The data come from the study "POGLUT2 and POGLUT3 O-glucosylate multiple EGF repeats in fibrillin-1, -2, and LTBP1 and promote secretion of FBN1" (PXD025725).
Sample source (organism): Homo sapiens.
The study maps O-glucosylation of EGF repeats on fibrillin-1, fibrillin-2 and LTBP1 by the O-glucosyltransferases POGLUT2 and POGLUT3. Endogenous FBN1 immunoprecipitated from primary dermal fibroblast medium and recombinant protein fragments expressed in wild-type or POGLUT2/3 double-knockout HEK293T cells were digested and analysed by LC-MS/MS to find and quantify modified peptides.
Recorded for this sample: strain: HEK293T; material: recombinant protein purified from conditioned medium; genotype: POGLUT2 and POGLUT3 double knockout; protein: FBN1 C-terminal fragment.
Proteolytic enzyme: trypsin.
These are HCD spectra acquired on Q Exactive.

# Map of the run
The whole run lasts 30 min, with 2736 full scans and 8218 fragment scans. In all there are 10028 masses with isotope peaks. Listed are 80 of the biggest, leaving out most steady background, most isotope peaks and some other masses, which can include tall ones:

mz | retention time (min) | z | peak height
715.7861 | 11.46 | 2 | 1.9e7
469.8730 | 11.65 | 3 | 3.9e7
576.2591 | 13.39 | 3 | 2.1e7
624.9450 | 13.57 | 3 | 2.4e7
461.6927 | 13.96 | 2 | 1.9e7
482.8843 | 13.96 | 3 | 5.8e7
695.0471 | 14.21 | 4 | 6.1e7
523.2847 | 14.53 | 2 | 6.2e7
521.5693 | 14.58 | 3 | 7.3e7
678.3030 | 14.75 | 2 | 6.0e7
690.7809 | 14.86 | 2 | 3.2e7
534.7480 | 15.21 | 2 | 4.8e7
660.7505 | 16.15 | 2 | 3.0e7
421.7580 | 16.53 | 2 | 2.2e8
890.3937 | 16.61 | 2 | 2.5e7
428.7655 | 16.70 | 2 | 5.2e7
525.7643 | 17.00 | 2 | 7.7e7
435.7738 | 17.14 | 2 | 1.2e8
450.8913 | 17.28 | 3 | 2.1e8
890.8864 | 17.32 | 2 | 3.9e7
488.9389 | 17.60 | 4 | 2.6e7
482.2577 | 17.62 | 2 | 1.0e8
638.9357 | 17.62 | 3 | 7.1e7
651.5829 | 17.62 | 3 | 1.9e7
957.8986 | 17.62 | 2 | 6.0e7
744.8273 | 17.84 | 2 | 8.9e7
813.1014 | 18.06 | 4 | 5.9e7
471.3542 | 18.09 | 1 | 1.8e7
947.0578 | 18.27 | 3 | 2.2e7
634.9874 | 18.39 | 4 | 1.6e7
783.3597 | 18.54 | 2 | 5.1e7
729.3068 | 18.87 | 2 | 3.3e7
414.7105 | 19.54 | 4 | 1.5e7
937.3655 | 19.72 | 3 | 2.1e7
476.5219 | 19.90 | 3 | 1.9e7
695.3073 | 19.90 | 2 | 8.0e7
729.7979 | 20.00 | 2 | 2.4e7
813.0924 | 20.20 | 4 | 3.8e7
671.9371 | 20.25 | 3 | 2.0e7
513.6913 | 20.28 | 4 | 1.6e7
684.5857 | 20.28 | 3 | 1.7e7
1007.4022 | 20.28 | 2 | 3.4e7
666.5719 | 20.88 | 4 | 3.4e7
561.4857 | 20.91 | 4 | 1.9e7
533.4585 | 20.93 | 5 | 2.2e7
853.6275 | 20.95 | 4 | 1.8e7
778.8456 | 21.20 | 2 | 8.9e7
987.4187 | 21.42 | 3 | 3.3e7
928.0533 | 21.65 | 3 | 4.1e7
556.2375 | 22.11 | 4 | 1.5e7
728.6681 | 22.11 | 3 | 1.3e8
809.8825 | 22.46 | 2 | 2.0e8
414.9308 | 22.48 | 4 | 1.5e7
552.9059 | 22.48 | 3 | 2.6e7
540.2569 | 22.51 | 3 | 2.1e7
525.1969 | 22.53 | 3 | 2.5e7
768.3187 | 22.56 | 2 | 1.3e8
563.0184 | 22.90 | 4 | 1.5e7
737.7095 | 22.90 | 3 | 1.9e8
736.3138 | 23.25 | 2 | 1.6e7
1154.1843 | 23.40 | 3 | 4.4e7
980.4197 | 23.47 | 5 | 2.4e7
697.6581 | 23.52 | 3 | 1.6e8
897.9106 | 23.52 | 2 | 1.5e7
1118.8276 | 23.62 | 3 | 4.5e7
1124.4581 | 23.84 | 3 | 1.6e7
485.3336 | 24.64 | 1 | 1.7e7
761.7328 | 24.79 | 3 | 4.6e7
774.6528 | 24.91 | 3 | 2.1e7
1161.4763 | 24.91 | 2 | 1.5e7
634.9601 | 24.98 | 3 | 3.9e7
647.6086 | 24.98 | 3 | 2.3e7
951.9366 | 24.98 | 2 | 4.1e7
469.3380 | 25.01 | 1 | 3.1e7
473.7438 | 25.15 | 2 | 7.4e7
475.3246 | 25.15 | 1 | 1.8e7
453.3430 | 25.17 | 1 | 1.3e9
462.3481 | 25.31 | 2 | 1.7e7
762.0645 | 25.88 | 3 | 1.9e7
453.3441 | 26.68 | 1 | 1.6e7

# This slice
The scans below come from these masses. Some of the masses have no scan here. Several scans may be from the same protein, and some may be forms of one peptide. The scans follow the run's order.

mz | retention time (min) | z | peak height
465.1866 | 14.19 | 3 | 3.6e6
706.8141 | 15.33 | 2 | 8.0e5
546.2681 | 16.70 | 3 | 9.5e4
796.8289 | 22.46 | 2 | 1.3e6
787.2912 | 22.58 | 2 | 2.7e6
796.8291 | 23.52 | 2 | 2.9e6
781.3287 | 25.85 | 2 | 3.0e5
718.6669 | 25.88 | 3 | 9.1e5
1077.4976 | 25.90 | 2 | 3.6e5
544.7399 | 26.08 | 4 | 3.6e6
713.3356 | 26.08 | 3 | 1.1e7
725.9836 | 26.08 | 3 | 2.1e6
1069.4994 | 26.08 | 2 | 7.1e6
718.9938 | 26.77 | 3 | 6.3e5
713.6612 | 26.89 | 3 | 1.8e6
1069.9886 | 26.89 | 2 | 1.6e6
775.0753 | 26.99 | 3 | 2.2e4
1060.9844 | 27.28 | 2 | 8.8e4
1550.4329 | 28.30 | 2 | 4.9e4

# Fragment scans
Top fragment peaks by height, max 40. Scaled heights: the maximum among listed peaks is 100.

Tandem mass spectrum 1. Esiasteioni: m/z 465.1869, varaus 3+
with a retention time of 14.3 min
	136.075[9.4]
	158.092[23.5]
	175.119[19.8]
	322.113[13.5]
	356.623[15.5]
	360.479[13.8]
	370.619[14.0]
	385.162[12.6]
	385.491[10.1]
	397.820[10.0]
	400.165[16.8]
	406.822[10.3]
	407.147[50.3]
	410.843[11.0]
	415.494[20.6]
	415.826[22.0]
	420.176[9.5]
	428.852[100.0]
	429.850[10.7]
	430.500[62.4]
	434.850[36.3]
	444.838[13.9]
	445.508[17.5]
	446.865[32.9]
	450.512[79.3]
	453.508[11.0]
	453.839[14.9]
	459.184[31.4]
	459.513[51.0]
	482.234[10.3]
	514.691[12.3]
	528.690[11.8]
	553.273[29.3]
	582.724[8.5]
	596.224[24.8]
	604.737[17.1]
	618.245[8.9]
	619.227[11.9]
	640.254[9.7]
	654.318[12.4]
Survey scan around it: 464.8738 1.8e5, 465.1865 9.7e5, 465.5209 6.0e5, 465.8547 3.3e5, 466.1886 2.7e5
Match: NAEC[Carbamidomethyl]INTAGSYR + a calcium ion in place of two protons (+37.947 Da) (site open)
Assignment confidence: strong, 90%
Close rivals: nothing close
Ions assigned:
	136.075[9.4] immonium Y
	158.092[23.5] a2
	175.119[19.8] y1
	322.113[13.5] ?
	356.623[15.5] ?
	360.479[13.8] ?
	370.619[14.0] ?
	385.162[12.6] ?
	385.491[10.1] ?
	397.820[10.0] ?
	400.165[16.8] ?
	406.822[10.3] ?
	407.147[50.3] ?
	410.843[11.0] ?
	415.494[20.6] ?
	415.826[22.0] ?
	420.176[9.5] ?
	428.852[100.0] ?
	429.850[10.7] ?
	430.500[62.4] ?
	434.850[36.3] ?
	444.838[13.9] ?
	445.508[17.5] ?
	446.865[32.9] ?
	450.512[79.3] ?
	453.508[11.0] ?
	453.839[14.9] ?
	459.184[31.4] precursor-H2O+++
	459.513[51.0] precursor-NH3+++
	482.234[10.3] y4
	514.691[12.3] ?
	528.690[11.8] ?
	553.273[29.3] y5
	582.724[8.5] ?
	596.224[24.8] y10-NH3++
	604.737[17.1] y10++
	618.245[8.9] ?
	619.227[11.9] ?
	640.254[9.7] y11++
	654.318[12.4] y6

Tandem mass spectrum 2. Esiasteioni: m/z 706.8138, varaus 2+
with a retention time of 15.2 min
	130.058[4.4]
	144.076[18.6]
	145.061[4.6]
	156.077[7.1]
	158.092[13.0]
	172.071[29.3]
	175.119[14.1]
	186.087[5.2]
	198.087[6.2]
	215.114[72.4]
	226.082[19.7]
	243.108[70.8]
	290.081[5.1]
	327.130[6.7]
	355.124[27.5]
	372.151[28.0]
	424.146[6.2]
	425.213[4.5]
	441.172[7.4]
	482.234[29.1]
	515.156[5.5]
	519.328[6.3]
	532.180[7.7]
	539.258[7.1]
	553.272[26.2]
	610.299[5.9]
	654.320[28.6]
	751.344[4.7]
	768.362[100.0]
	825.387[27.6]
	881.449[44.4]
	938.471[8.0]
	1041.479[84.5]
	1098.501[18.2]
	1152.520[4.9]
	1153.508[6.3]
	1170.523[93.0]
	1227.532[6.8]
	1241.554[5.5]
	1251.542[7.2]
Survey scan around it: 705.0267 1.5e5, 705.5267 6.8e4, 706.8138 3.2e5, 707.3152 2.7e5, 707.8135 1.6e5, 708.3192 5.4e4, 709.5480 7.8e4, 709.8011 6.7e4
Against scan 1, the neutral mass is about 19.07 Da heavier. Recurring here: scan 1's y1, y4, y5 and y6.
Match: [Carbamidomethyl]-NAEC[Carbamidomethyl]INTAGSYR
Assignment confidence: moderate, 70%
Close rivals: nothing close
Ions assigned:
	130.058[4.4] ?
	144.076[18.6] a1
	145.061[4.6] internal-GS
	156.077[7.1] ?
	158.092[13.0] y1-NH3
	172.071[29.3] b1
	175.119[14.1] y1
	186.087[5.2] ?
	198.087[6.2] ?
	215.114[72.4] a2
	226.082[19.7] b2-NH3
	243.108[70.8] b2
	290.081[5.1] internal-EC[Carbamidomethyl]
	327.130[6.7] ?
	355.124[27.5] b3-NH3
	372.151[28.0] b3
	424.146[6.2] ?
	425.213[4.5] y3
	441.172[7.4] ?
	482.234[29.1] y4
	515.156[5.5] b4-NH3
	519.328[6.3] ?
	532.180[7.7] b4
	539.258[7.1] ?
	553.272[26.2] y5
	610.299[5.9] ?
	654.320[28.6] y6
	751.344[4.7] ?
	768.362[100.0] y7
	825.387[27.6] ?
	881.449[44.4] y8
	938.471[8.0] ?
	1041.479[84.5] y9
	1098.501[18.2] ?
	1152.520[4.9] ?
	1153.508[6.3] ?
	1170.523[93.0] y10
	1227.532[6.8] ?
	1241.554[5.5] y11
	1251.542[7.2] ?

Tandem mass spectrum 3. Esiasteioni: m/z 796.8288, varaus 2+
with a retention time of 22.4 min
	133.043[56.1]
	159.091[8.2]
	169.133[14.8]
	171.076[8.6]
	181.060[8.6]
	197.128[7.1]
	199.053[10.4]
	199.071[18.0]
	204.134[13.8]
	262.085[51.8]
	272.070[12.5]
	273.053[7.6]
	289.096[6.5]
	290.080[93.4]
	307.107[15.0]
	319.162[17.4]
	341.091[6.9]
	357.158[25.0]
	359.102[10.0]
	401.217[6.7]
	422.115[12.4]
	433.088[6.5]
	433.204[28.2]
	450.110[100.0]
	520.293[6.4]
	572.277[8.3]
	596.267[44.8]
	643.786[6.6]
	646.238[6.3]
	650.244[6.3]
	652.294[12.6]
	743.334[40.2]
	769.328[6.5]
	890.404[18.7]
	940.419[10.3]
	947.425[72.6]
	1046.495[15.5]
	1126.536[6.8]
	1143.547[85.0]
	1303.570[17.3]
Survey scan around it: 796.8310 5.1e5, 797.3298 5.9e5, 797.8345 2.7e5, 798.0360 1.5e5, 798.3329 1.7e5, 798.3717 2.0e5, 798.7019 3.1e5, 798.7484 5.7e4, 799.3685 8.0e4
Match: C[Carbamidomethyl]EC[Carbamidomethyl]PVGFFYNDK[Carbamidomethyl]
Assignment confidence: moderate, 75%
Close rivals: nothing close
Ions assigned:
	133.043[56.1] a1
	159.091[8.2] ?
	169.133[14.8] internal-PV-CO
	171.076[8.6] ?
	181.060[8.6] ?
	197.128[7.1] internal-PV
	199.053[10.4] ?
	199.071[18.0] ?
	204.134[13.8] y1
	262.085[51.8] a2
	272.070[12.5] b2-H2O
	273.053[7.6] ?
	289.096[6.5] ?
	290.080[93.4] b2
	307.107[15.0] ?
	319.162[17.4] y2
	341.091[6.9] ?
	357.158[25.0] internal-C[Carbamidomethyl]PV
	359.102[10.0] ?
	401.217[6.7] internal-PVGF
	422.115[12.4] a3
	433.088[6.5] ?
	433.204[28.2] y3
	450.110[100.0] b3
	520.293[6.4] ?
	572.277[8.3] y9++
	596.267[44.8] y4
	643.786[6.6] ?
	646.238[6.3] b5
	650.244[6.3] ?
	652.294[12.6] y10++
	743.334[40.2] y5
	769.328[6.5] ?
	890.404[18.7] y6
	940.419[10.3] ?
	947.425[72.6] y7
	1046.495[15.5] y8
	1126.536[6.8] ?
	1143.547[85.0] y9
	1303.570[17.3] y10

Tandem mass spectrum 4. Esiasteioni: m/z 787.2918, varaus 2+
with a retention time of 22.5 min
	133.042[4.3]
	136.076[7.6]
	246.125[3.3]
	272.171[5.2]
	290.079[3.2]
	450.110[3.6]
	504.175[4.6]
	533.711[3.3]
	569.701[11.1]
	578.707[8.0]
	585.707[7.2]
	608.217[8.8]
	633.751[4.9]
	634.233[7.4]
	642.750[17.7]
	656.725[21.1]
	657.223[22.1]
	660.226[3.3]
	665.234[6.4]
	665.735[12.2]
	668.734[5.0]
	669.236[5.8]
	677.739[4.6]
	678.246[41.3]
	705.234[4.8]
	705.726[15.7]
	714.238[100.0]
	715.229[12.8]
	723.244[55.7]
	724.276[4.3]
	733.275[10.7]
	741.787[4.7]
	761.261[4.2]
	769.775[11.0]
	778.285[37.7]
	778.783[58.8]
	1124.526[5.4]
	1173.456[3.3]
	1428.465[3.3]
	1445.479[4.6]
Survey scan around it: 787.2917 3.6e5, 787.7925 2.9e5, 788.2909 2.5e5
Match: no reliable match

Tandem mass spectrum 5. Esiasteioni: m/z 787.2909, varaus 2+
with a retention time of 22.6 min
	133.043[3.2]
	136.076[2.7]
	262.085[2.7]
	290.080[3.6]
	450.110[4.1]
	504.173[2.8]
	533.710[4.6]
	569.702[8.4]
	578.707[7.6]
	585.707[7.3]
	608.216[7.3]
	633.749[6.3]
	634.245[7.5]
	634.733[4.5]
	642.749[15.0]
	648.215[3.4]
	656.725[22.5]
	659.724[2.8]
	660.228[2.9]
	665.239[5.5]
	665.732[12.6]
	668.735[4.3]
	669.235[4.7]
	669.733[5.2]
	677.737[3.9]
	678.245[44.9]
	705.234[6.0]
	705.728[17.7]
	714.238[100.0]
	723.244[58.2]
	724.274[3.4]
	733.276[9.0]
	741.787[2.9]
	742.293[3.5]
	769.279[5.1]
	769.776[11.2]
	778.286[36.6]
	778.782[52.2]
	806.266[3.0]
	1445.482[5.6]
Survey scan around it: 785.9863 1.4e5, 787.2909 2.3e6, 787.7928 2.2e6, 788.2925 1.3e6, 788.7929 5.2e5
Match: not identified

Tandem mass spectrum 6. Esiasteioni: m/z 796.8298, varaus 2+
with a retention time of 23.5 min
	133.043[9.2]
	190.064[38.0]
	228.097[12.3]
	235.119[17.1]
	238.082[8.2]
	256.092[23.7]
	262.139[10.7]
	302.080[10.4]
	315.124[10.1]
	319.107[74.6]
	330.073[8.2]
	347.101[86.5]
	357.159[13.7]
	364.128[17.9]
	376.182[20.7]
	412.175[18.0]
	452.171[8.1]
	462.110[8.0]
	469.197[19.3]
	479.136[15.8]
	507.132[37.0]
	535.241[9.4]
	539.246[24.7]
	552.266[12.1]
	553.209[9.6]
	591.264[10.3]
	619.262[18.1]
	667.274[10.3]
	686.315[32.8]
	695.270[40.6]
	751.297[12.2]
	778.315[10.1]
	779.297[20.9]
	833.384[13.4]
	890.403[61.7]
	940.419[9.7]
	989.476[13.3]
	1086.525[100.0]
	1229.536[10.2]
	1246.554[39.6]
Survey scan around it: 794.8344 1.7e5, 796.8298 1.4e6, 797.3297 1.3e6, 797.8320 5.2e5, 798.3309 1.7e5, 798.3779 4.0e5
Match: [Carbamidomethyl]-C[Carbamidomethyl]EC[Carbamidomethyl]PVGFFYNDK
Assignment confidence: moderate, 70%
Close rivals: C[Carbamidomethyl]E[Carbamidomethyl]C[Carbamidomethyl]PVGFFYNDK (very weak, 5%)
Ions assigned, taking the likeliest candidate:
	133.043[9.2] immonium C(cam)
	190.064[38.0] a1
	228.097[12.3] ?
	235.119[17.1] ?
	238.082[8.2] ?
	256.092[23.7] ?
	262.139[10.7] y2
	302.080[10.4] ?
	315.124[10.1] ?
	319.107[74.6] a2
	330.073[8.2] ?
	347.101[86.5] b2
	357.159[13.7] internal-C[Carbamidomethyl]PV
	364.128[17.9] ?
	376.182[20.7] y3
	412.175[18.0] ?
	452.171[8.1] ?
	462.110[8.0] ?
	469.197[19.3] ?
	479.136[15.8] a3
	507.132[37.0] b3
	535.241[9.4] ?
	539.246[24.7] y4
	552.266[12.1] ?
	553.209[9.6] ?
	591.264[10.3] ?
	619.262[18.1] ?
	667.274[10.3] ?
	686.315[32.8] y5
	695.270[40.6] ?
	751.297[12.2] ?
	778.315[10.1] ?
	779.297[20.9] ?
	833.384[13.4] y6
	890.403[61.7] y7
	940.419[9.7] ?
	989.476[13.3] y8
	1086.525[100.0] y9
	1229.536[10.2] y10-NH3
	1246.554[39.6] y10

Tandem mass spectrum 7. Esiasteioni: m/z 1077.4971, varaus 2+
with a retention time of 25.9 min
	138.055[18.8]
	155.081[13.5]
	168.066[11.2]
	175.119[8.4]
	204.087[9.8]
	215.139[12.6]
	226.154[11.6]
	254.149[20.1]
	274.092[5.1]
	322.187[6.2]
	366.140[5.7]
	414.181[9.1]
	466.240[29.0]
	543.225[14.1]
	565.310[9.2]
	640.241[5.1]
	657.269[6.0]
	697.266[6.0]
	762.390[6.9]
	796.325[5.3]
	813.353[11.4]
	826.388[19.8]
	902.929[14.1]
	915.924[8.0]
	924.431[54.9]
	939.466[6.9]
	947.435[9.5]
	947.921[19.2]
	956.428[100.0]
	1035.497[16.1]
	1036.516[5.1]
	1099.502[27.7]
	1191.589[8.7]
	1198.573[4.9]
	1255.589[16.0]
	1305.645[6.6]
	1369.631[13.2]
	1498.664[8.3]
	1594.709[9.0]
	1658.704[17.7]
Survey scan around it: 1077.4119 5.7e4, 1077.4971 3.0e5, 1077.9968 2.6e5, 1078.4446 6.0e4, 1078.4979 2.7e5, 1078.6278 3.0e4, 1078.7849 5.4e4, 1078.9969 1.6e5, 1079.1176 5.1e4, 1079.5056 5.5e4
Match: EIPGVC[Carbamidomethyl]ENGVC[Carbamidomethyl]INM[Oxidation]VGSFR
Assignment confidence: very strong, 99%
Close rivals: nothing close
Ions assigned:
	138.055[18.8] ?
	155.081[13.5] internal-PG
	168.066[11.2] ?
	175.119[8.4] y1
	204.087[9.8] ?
	215.139[12.6] a2
	226.154[11.6] ?
	254.149[20.1] internal-PGV
	274.092[5.1] ?
	322.187[6.2] y2
	366.140[5.7] ?
	414.181[9.1] internal-PGVC[Carbamidomethyl]
	466.240[29.0] y4
	543.225[14.1] internal-PGVC[Carbamidomethyl]E
	565.310[9.2] y5
	640.241[5.1] ?
	657.269[6.0] internal-PGVC[Carbamidomethyl]EN
	697.266[6.0] ?
	762.390[6.9] y7-CH4SO
	796.325[5.3] ?
	813.353[11.4] ?
	826.388[19.8] y7
	902.929[14.1] ?
	915.924[8.0] ?
	924.431[54.9] ?
	939.466[6.9] y8
	947.435[9.5] ?
	947.921[19.2] y17-NH3++
	956.428[100.0] ?
	1035.497[16.1] y9-CH4SO
	1036.516[5.1] ?
	1099.502[27.7] y9
	1191.589[8.7] y11-CH4SO
	1198.573[4.9] y10
	1255.589[16.0] y11
	1305.645[6.6] ?
	1369.631[13.2] y12
	1498.664[8.3] y13
	1594.709[9.0] y14-CH4SO
	1658.704[17.7] y14

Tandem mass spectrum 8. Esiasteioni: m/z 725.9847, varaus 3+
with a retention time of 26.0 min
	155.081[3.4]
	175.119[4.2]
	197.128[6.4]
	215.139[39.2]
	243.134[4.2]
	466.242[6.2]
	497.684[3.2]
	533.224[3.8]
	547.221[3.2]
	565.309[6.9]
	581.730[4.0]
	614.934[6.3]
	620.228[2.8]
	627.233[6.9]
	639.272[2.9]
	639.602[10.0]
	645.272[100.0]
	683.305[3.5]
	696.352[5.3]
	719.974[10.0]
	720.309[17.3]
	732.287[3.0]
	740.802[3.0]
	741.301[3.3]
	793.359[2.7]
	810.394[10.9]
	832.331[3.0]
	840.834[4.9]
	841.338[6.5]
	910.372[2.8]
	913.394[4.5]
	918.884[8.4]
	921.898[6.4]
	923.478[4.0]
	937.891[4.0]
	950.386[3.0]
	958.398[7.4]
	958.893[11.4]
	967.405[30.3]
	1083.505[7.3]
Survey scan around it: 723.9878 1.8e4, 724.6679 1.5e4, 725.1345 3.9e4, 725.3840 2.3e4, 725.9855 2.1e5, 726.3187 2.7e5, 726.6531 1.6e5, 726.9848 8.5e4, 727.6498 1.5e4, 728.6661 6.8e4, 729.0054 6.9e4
Relative to scan 7, the neutral mass is about 21.95 Da heavier. Shared peaks include that scan's y1, y4 and y5.
Match: EIPGVC[Carbamidomethyl]ENGVC[Carbamidomethyl]INMVGSFR and a potassium ion in place of a proton (+37.956 Da), position not fixed by the fragments
Assignment confidence: strong, 90%
Close rivals: nothing close
Ions assigned:
	155.081[3.4] internal-PG
	175.119[4.2] y1
	197.128[6.4] ?
	215.139[39.2] a2
	243.134[4.2] b2
	466.242[6.2] y4
	497.684[3.2] ?
	533.224[3.8] ?
	547.221[3.2] ?
	565.309[6.9] y5
	581.730[4.0] ?
	614.934[6.3] ?
	620.228[2.8] ?
	627.233[6.9] ?
	639.272[2.9] ?
	639.602[10.0] ?
	645.272[100.0] y17+++
	683.305[3.5] ?
	696.352[5.3] y6
	719.974[10.0] precursor-H2O+++
	720.309[17.3] precursor-NH3+++
	732.287[3.0] ?
	740.802[3.0] ?
	741.301[3.3] ?
	793.359[2.7] y7-NH3
	810.394[10.9] y7
	832.331[3.0] y14-NH3++
	840.834[4.9] y14++
	841.338[6.5] y14++ 13C
	910.372[2.8] y16-NH3++
	913.394[4.5] ?
	918.884[8.4] y16++
	921.898[6.4] ?
	923.478[4.0] y8
	937.891[4.0] ?
	950.386[3.0] ?
	958.398[7.4] y17-H2O++
	958.893[11.4] y17-NH3++
	967.405[30.3] y17++
	1083.505[7.3] y9

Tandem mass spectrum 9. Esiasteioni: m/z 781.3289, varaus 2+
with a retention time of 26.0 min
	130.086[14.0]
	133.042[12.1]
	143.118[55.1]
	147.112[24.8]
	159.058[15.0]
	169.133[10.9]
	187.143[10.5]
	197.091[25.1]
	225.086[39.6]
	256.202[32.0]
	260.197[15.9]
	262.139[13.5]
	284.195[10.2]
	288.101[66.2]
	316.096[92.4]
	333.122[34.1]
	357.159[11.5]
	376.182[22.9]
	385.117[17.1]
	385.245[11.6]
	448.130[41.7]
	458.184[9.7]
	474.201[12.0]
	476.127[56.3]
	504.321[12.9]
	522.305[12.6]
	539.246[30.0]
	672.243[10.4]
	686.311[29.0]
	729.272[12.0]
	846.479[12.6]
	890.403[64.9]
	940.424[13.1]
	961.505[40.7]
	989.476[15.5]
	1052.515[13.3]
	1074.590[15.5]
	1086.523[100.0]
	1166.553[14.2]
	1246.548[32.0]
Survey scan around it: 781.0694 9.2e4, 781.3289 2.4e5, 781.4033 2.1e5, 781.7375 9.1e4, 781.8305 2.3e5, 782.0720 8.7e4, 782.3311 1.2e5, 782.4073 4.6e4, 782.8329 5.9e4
Match: [Delta:H(2)C(2)]-C[Carbamidomethyl]EC[Carbamidomethyl]PVGFFYNDK
Assignment confidence: strong, 90%
Close rivals: nothing close
Ions assigned:
	130.086[14.0] y1-NH3
	133.042[12.1] immonium C(cam)
	143.118[55.1] ?
	147.112[24.8] y1
	159.058[15.0] a1
	169.133[10.9] ?
	187.143[10.5] ?
	197.091[25.1] ?
	225.086[39.6] ?
	256.202[32.0] ?
	260.197[15.9] ?
	262.139[13.5] y2
	284.195[10.2] ?
	288.101[66.2] a2
	316.096[92.4] b2
	333.122[34.1] ?
	357.159[11.5] internal-C[Carbamidomethyl]PV
	376.182[22.9] y3
	385.117[17.1] ?
	385.245[11.6] ?
	448.130[41.7] a3
	458.184[9.7] ?
	474.201[12.0] ?
	476.127[56.3] b3
	504.321[12.9] ?
	522.305[12.6] ?
	539.246[30.0] y4
	672.243[10.4] b5
	686.311[29.0] y5
	729.272[12.0] b6
	846.479[12.6] ?
	890.403[64.9] y7
	940.424[13.1] ?
	961.505[40.7] ?
	989.476[15.5] y8
	1052.515[13.3] ?
	1074.590[15.5] ?
	1086.523[100.0] y9
	1166.553[14.2] ?
	1246.548[32.0] y10

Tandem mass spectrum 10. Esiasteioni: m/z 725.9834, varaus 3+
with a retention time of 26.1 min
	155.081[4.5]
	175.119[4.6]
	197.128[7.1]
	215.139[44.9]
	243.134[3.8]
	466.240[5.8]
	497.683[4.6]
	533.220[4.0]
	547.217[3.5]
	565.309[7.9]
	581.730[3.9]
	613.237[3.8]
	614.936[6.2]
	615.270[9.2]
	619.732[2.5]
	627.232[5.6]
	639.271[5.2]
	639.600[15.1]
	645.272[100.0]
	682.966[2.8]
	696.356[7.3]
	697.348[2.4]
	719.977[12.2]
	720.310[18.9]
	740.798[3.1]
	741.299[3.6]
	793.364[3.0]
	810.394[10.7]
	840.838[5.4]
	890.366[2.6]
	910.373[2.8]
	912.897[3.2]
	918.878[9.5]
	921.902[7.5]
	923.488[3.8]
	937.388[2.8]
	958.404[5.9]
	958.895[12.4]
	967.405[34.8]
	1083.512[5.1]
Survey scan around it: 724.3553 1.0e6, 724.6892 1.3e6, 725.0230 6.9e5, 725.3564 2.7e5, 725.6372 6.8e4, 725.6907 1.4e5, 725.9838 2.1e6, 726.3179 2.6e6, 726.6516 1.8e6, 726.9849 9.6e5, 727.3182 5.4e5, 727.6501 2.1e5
The same precursor as scan 8 and at about the same time. A modification may sit on another residue here, which would move the fragments between the two sites. Recurring here: scan 8's y6, y7, y8, y9, y14++, y16++, y17++ and y17+++.
Match: EIPGVC[Carbamidomethyl]ENGVC[Carbamidomethyl]INMVGSFR, carrying a calcium ion in place of two protons (+37.947 Da) at an undetermined site
Assignment confidence: strong, 90%
Close rivals: nothing close
Ions assigned:
	155.081[4.5] internal-PG
	175.119[4.6] y1
	197.128[7.1] ?
	215.139[44.9] a2
	243.134[3.8] b2
	466.240[5.8] y4
	497.683[4.6] ?
	533.220[4.0] ?
	547.217[3.5] ?
	565.309[7.9] y5
	581.730[3.9] ?
	613.237[3.8] ?
	614.936[6.2] ?
	615.270[9.2] ?
	619.732[2.5] ?
	627.232[5.6] ?
	639.271[5.2] ?
	639.600[15.1] ?
	645.272[100.0] y17+++
	682.966[2.8] y18+++
	696.356[7.3] y6
	697.348[2.4] ?
	719.977[12.2] precursor-H2O+++
	720.310[18.9] precursor-NH3+++
	740.798[3.1] ?
	741.299[3.6] ?
	793.364[3.0] y7-NH3
	810.394[10.7] y7
	840.838[5.4] y14++
	890.366[2.6] y15++
	910.373[2.8] y16-NH3++
	912.897[3.2] ?
	918.878[9.5] y16++
	921.902[7.5] ?
	923.488[3.8] y8
	937.388[2.8] ?
	958.404[5.9] y17-H2O++
	958.895[12.4] y17-NH3++
	967.405[34.8] y17++
	1083.512[5.1] y9

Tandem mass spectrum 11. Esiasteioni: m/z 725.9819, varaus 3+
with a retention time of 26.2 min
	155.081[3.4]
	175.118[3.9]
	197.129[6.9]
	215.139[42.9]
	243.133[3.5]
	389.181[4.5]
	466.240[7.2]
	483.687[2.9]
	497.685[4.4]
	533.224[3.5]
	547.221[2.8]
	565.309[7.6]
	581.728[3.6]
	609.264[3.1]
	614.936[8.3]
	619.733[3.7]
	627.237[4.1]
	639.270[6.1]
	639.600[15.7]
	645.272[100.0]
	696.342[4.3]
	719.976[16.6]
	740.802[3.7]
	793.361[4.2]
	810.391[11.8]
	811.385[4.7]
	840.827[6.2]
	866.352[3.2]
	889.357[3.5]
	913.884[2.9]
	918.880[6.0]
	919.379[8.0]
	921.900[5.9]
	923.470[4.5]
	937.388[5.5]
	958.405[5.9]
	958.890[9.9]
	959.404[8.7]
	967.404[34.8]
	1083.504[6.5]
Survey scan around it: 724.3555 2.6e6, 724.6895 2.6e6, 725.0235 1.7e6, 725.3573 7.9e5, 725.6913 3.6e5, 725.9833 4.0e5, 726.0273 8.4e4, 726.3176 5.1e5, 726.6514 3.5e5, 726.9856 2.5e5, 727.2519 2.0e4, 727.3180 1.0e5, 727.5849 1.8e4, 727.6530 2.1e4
Same precursor as scan 10 and at about the same time. The peaks in common include that scan's y6, y7, y8, y9, y14++, y16++, y17++ and y17+++.
Match: EIPGVC[Carbamidomethyl]ENGVC[Carbamidomethyl]INMVGSFR plus a calcium ion in place of two protons (+37.947 Da), site not determined
Assignment confidence: strong, 90%
Close rivals: nothing close
Ions assigned:
	155.081[3.4] internal-PG
	175.118[3.9] y1
	197.129[6.9] ?
	215.139[42.9] a2
	243.133[3.5] b2
	389.181[4.5] ?
	466.240[7.2] y4
	483.687[2.9] ?
	497.685[4.4] ?
	533.224[3.5] ?
	547.221[2.8] ?
	565.309[7.6] y5
	581.728[3.6] ?
	609.264[3.1] ?
	614.936[8.3] ?
	619.733[3.7] ?
	627.237[4.1] ?
	639.270[6.1] ?
	639.600[15.7] ?
	645.272[100.0] y17+++
	696.342[4.3] y6
	719.976[16.6] precursor-H2O+++
	740.802[3.7] ?
	793.361[4.2] y7-NH3
	810.391[11.8] y7
	811.385[4.7] ?
	840.827[6.2] y14++
	866.352[3.2] ?
	889.357[3.5] ?
	913.884[2.9] ?
	918.880[6.0] y16++
	919.379[8.0] y16++ 13C
	921.900[5.9] ?
	923.470[4.5] y8
	937.388[5.5] ?
	958.405[5.9] y17-H2O++
	958.890[9.9] y17-NH3++
	959.404[8.7] ?
	967.404[34.8] y17++
	1083.504[6.5] y9

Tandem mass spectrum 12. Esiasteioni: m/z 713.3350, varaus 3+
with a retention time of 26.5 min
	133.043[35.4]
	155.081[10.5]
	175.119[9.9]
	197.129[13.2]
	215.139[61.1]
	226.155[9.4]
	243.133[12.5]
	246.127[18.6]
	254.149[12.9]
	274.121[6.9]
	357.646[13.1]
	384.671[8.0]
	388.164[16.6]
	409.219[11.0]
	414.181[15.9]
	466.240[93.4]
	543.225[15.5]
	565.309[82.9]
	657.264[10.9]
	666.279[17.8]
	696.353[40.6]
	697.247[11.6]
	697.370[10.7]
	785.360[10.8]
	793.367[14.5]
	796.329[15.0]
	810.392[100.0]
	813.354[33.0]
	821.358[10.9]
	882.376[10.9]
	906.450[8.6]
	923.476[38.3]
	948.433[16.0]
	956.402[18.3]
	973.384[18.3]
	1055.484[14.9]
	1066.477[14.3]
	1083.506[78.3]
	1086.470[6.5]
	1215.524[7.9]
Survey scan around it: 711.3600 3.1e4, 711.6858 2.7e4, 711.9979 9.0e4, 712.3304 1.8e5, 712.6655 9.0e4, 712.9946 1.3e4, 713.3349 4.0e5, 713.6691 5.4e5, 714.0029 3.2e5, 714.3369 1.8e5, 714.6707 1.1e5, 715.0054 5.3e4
Compared with scan 7, the neutral mass is about 16.00 Da lighter. Shared peaks include that scan's y1, y4 and y5. Shifted by that mass: that scan's y7 to 810.392, y8 to 923.476, y9 to 1083.506.
Match: EIPGVC[Carbamidomethyl]ENGVC[Carbamidomethyl]INMVGSFR
Assignment confidence: very strong, 99%
Close rivals: nothing close
Ions assigned:
	133.043[35.4] immonium C(cam)
	155.081[10.5] internal-PG
	175.119[9.9] y1
	197.129[13.2] ?
	215.139[61.1] a2
	226.155[9.4] ?
	243.133[12.5] b2
	246.127[18.6] internal-C[Carbamidomethyl]I-CO
	254.149[12.9] internal-PGV
	274.121[6.9] internal-C[Carbamidomethyl]I
	357.646[13.1] ?
	384.671[8.0] ?
	388.164[16.6] internal-C[Carbamidomethyl]IN
	409.219[11.0] y3
	414.181[15.9] internal-PGVC[Carbamidomethyl]
	466.240[93.4] y4
	543.225[15.5] internal-PGVC[Carbamidomethyl]E
	565.309[82.9] y5
	657.264[10.9] internal-PGVC[Carbamidomethyl]EN
	666.279[17.8] ?
	696.353[40.6] y6
	697.247[11.6] ?
	697.370[10.7] ?
	785.360[10.8] ?
	793.367[14.5] y7-NH3
	796.329[15.0] ?
	810.392[100.0] y7
	813.354[33.0] y14-NH3++
	821.358[10.9] ?
	882.376[10.9] ?
	906.450[8.6] y8-NH3
	923.476[38.3] y8
	948.433[16.0] y17++
	956.402[18.3] ?
	973.384[18.3] ?
	1055.484[14.9] b10
	1066.477[14.3] y9-NH3
	1083.506[78.3] y9
	1086.470[6.5] ?
	1215.524[7.9] b11

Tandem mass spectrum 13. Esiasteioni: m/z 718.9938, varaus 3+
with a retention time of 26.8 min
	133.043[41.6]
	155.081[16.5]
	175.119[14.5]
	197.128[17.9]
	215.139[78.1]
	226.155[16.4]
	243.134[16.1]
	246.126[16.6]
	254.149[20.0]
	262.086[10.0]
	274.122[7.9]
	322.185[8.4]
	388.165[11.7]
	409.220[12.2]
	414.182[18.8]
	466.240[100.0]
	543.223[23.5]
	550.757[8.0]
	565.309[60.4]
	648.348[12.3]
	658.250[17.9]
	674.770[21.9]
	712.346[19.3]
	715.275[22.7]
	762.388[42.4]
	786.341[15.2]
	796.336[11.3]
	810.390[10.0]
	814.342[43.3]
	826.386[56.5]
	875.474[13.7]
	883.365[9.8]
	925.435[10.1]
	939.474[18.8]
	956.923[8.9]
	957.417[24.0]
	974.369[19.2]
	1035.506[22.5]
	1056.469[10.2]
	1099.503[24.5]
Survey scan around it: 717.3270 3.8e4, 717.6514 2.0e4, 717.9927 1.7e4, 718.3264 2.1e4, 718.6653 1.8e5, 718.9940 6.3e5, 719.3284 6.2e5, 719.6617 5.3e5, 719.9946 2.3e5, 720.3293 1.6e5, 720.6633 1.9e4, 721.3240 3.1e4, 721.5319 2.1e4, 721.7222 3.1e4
Relative to scan 7, the neutral mass is about 0.98 Da heavier. Shared peaks include scan 7's y1, y2, y4, y5, y7, y8 and y9.
Match: EIPGVC[Carbamidomethyl]EN[Deamidated]GVC[Carbamidomethyl]INM[Oxidation]VGSFR
Assignment confidence: strong, 85%
Close rivals: nothing close
Ions assigned:
	133.043[41.6] immonium C(cam)
	155.081[16.5] internal-PG
	175.119[14.5] y1
	197.128[17.9] ?
	215.139[78.1] a2
	226.155[16.4] ?
	243.134[16.1] b2
	246.126[16.6] internal-C[Carbamidomethyl]I-CO
	254.149[20.0] internal-PGV
	262.086[10.0] internal-NM[Oxidation]
	274.122[7.9] internal-C[Carbamidomethyl]I
	322.185[8.4] y2
	388.165[11.7] internal-C[Carbamidomethyl]IN
	409.220[12.2] y3
	414.182[18.8] internal-PGVC[Carbamidomethyl]
	466.240[100.0] y4
	543.223[23.5] internal-PGVC[Carbamidomethyl]E
	550.757[8.0] ?
	565.309[60.4] y5
	648.348[12.3] y6-CH4SO
	658.250[17.9] internal-PGVC[Carbamidomethyl]EN[Deamidated]
	674.770[21.9] ?
	712.346[19.3] y6
	715.275[22.7] ?
	762.388[42.4] y7-CH4SO
	786.341[15.2] ?
	796.336[11.3] ?
	810.390[10.0] ?
	814.342[43.3] ?
	826.386[56.5] y7
	875.474[13.7] y8-CH4SO
	883.365[9.8] ?
	925.435[10.1] ?
	939.474[18.8] y8
	956.923[8.9] y17++
	957.417[24.0] ?
	974.369[19.2] ?
	1035.506[22.5] y9-CH4SO
	1056.469[10.2] b10
	1099.503[24.5] y9

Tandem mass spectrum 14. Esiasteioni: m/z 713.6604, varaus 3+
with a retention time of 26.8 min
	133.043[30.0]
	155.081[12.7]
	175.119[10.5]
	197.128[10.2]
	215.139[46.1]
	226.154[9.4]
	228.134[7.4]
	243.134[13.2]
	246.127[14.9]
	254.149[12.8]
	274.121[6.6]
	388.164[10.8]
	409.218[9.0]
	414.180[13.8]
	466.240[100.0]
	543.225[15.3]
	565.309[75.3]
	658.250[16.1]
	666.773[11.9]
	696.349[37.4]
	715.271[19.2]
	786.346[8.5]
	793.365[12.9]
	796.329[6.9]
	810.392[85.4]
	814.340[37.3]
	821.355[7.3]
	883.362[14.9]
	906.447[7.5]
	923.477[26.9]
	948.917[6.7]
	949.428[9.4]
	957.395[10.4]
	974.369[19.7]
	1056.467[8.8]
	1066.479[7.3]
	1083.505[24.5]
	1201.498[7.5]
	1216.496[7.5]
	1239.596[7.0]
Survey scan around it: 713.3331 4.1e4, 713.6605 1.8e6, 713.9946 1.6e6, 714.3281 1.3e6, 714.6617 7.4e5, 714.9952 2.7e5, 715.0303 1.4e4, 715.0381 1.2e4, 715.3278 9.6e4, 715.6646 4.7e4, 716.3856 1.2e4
Compared with scan 12, this peptide measures about 0.98 Da heavier. Recurring here: scan 12's y1, y3, y4, y5, y6, y7, y8 and y9. Shifted by that mass, divided by the ion's charge: that scan's b10 to 1056.467, b11 to 1216.496, y17++ to 948.917.
Match: EIPGVC[Carbamidomethyl]EN[Deamidated]GVC[Carbamidomethyl]INMVGSFR
Assignment confidence: strong, 85%
Close rivals: nothing close
Ions assigned:
	133.043[30.0] immonium C(cam)
	155.081[12.7] internal-PG
	175.119[10.5] y1
	197.128[10.2] ?
	215.139[46.1] a2
	226.154[9.4] ?
	228.134[7.4] internal-IN
	243.134[13.2] b2
	246.127[14.9] internal-C[Carbamidomethyl]I-CO
	254.149[12.8] internal-PGV
	274.121[6.6] internal-C[Carbamidomethyl]I
	388.164[10.8] internal-C[Carbamidomethyl]IN
	409.218[9.0] y3
	414.180[13.8] internal-PGVC[Carbamidomethyl]
	466.240[100.0] y4
	543.225[15.3] internal-PGVC[Carbamidomethyl]E
	565.309[75.3] y5
	658.250[16.1] internal-PGVC[Carbamidomethyl]EN[Deamidated]
	666.773[11.9] ?
	696.349[37.4] y6
	715.271[19.2] ?
	786.346[8.5] ?
	793.365[12.9] y7-NH3
	796.329[6.9] ?
	810.392[85.4] y7
	814.340[37.3] ?
	821.355[7.3] ?
	883.362[14.9] ?
	906.447[7.5] y8-NH3
	923.477[26.9] y8
	948.917[6.7] y17++
	949.428[9.4] y17++ 13C
	957.395[10.4] b9
	974.369[19.7] ?
	1056.467[8.8] b10
	1066.479[7.3] y9-NH3
	1083.505[24.5] y9
	1201.498[7.5] ?
	1216.496[7.5] b11
	1239.596[7.0] y11

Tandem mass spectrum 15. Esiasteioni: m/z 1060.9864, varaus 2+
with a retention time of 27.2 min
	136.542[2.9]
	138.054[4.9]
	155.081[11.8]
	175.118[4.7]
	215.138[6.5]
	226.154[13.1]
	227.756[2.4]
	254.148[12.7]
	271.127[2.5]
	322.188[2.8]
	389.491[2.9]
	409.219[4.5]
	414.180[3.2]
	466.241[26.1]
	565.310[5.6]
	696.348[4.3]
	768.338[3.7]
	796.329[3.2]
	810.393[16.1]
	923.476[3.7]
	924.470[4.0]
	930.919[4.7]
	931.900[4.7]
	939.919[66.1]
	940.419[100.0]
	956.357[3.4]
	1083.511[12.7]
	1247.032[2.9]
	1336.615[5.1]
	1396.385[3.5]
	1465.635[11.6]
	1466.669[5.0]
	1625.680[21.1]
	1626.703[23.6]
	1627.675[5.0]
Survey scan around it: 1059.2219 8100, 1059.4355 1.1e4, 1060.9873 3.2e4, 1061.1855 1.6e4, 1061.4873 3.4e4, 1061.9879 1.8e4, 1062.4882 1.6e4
Relative to scan 12, the neutral mass is about 17.02 Da lighter. The peaks in common include scan 12's y1, y3, y4, y5, y6, y7, y8 and y9. Shifted by that mass, divided by the ion's charge: that scan's y17++ to 939.919.
Match: EIPGVC[Carbamidomethyl]EN[Ammonia-loss]GVC[Carbamidomethyl]INMVGSFR
Assignment confidence: moderate, 70%
Close rivals: nothing close
Ions assigned:
	136.542[2.9] ?
	138.054[4.9] ?
	155.081[11.8] internal-PG
	175.118[4.7] y1
	215.138[6.5] a2
	226.154[13.1] ?
	227.756[2.4] ?
	254.148[12.7] internal-PGV
	271.127[2.5] ?
	322.188[2.8] y2
	389.491[2.9] ?
	409.219[4.5] y3
	414.180[3.2] internal-PGVC[Carbamidomethyl]
	466.241[26.1] y4
	565.310[5.6] y5
	696.348[4.3] y6
	768.338[3.7] ?
	796.329[3.2] ?
	810.393[16.1] y7
	923.476[3.7] y8
	924.470[4.0] ?
	930.919[4.7] y17-H2O++
	931.900[4.7] ?
	939.919[66.1] y17++
	940.419[100.0] y17++ 13C
	956.357[3.4] ?
	1083.511[12.7] y9
	1247.032[2.9] ?
	1336.615[5.1] y12
	1396.385[3.5] ?
	1465.635[11.6] ?
	1466.669[5.0] ?
	1625.680[21.1] y14
	1626.703[23.6] ?
	1627.675[5.0] ?

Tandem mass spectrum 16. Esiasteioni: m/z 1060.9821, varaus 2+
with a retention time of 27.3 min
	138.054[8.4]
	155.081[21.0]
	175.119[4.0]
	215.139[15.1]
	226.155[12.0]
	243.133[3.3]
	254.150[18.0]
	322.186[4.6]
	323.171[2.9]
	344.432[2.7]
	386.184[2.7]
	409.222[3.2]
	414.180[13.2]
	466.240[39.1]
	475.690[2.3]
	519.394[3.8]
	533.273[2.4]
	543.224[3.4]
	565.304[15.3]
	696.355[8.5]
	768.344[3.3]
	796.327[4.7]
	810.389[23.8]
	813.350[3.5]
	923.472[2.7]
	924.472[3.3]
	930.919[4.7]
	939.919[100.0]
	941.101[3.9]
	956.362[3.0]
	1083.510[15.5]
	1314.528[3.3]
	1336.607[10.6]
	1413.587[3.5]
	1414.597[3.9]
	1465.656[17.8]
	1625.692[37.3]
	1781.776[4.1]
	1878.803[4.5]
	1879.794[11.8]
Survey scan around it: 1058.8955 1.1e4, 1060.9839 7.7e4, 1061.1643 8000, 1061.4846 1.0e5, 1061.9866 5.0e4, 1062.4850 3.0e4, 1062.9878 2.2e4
Relative to scan 12, the neutral mass is about 17.03 Da lighter. Recurring here: that scan's y1, y3, y4, y5, y6, y7, y8 and y9. Moved by the same mass, divided by the ion's charge: scan 12's y17++ to 939.919.
Match: EIPGVC[Carbamidomethyl]EN[Ammonia-loss]GVC[Carbamidomethyl]INMVGSFR
Assignment confidence: moderate, 70%
Close rivals: nothing close
Ions assigned:
	138.054[8.4] ?
	155.081[21.0] internal-PG
	175.119[4.0] y1
	215.139[15.1] a2
	226.155[12.0] ?
	243.133[3.3] b2
	254.150[18.0] internal-PGV
	322.186[4.6] y2
	323.171[2.9] ?
	344.432[2.7] ?
	386.184[2.7] ?
	409.222[3.2] y3
	414.180[13.2] internal-PGVC[Carbamidomethyl]
	466.240[39.1] y4
	475.690[2.3] ?
	519.394[3.8] ?
	533.273[2.4] ?
	543.224[3.4] internal-PGVC[Carbamidomethyl]E
	565.304[15.3] y5
	696.355[8.5] y6
	768.344[3.3] ?
	796.327[4.7] ?
	810.389[23.8] y7
	813.350[3.5] y14++
	923.472[2.7] y8
	924.472[3.3] ?
	930.919[4.7] y17-H2O++
	939.919[100.0] y17++
	941.101[3.9] ?
	956.362[3.0] ?
	1083.510[15.5] y9
	1314.528[3.3] ?
	1336.607[10.6] y12
	1413.587[3.5] ?
	1414.597[3.9] ?
	1465.656[17.8] y13
	1625.692[37.3] y14
	1781.776[4.1] y16
	1878.803[4.5] y17
	1879.794[11.8] ?

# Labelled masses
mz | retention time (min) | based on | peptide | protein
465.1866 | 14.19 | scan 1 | NAEC[Carbamidomethyl]INTAGSYR with a calcium ion in place of two protons (+37.947 Da); the site is not settled | FBN1
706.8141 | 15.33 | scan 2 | [Carbamidomethyl]-NAEC[Carbamidomethyl]INTAGSYR (uncertain) | FBN1, if the peptide is right
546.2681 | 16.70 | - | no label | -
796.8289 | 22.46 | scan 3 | C[Carbamidomethyl]EC[Carbamidomethyl]PVGFFYNDK[Carbamidomethyl] (uncertain) | FBN1, if the peptide is right
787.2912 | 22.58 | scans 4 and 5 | no label | -
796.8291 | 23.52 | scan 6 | [Carbamidomethyl]-C[Carbamidomethyl]EC[Carbamidomethyl]PVGFFYNDK (uncertain) | FBN1, if the peptide is right
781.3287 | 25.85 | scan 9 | [Delta:H(2)C(2)]-C[Carbamidomethyl]EC[Carbamidomethyl]PVGFFYNDK | FBN1
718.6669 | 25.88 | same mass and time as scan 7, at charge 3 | EIPGVC[Carbamidomethyl]ENGVC[Carbamidomethyl]INM[Oxidation]VGSFR | FBN1
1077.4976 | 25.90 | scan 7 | EIPGVC[Carbamidomethyl]ENGVC[Carbamidomethyl]INM[Oxidation]VGSFR | FBN1
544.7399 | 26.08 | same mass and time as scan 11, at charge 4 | EIPGVC[Carbamidomethyl]ENGVC[Carbamidomethyl]INMVGSFR with a calcium ion in place of two protons (+37.947 Da); the site is not settled | FBN1
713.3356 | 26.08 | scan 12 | EIPGVC[Carbamidomethyl]ENGVC[Carbamidomethyl]INMVGSFR | FBN1
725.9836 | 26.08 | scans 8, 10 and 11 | EIPGVC[Carbamidomethyl]ENGVC[Carbamidomethyl]INMVGSFR + a calcium ion in place of two protons (+37.947 Da) (site open) | FBN1
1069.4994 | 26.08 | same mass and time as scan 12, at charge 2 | EIPGVC[Carbamidomethyl]ENGVC[Carbamidomethyl]INMVGSFR | FBN1
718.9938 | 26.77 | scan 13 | EIPGVC[Carbamidomethyl]EN[Deamidated]GVC[Carbamidomethyl]INM[Oxidation]VGSFR | FBN1
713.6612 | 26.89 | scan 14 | EIPGVC[Carbamidomethyl]EN[Deamidated]GVC[Carbamidomethyl]INMVGSFR | FBN1
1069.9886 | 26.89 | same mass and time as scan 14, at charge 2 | EIPGVC[Carbamidomethyl]EN[Deamidated]GVC[Carbamidomethyl]INMVGSFR | FBN1
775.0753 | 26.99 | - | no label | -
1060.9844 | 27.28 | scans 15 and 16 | EIPGVC[Carbamidomethyl]EN[Ammonia-loss]GVC[Carbamidomethyl]INMVGSFR (uncertain) | FBN1, if the peptide is right
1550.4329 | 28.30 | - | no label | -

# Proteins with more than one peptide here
- Scans 1, 7, 8, 9, 10, 11, 12, 13 and 14: 3 peptides of Fibrillin-1 (FBN1, P35555). These scans cover residues 1772-1802 and 1821-1832 of its 2871 residues. Scans 2, 3, 6, 15 and 16 may belong here too.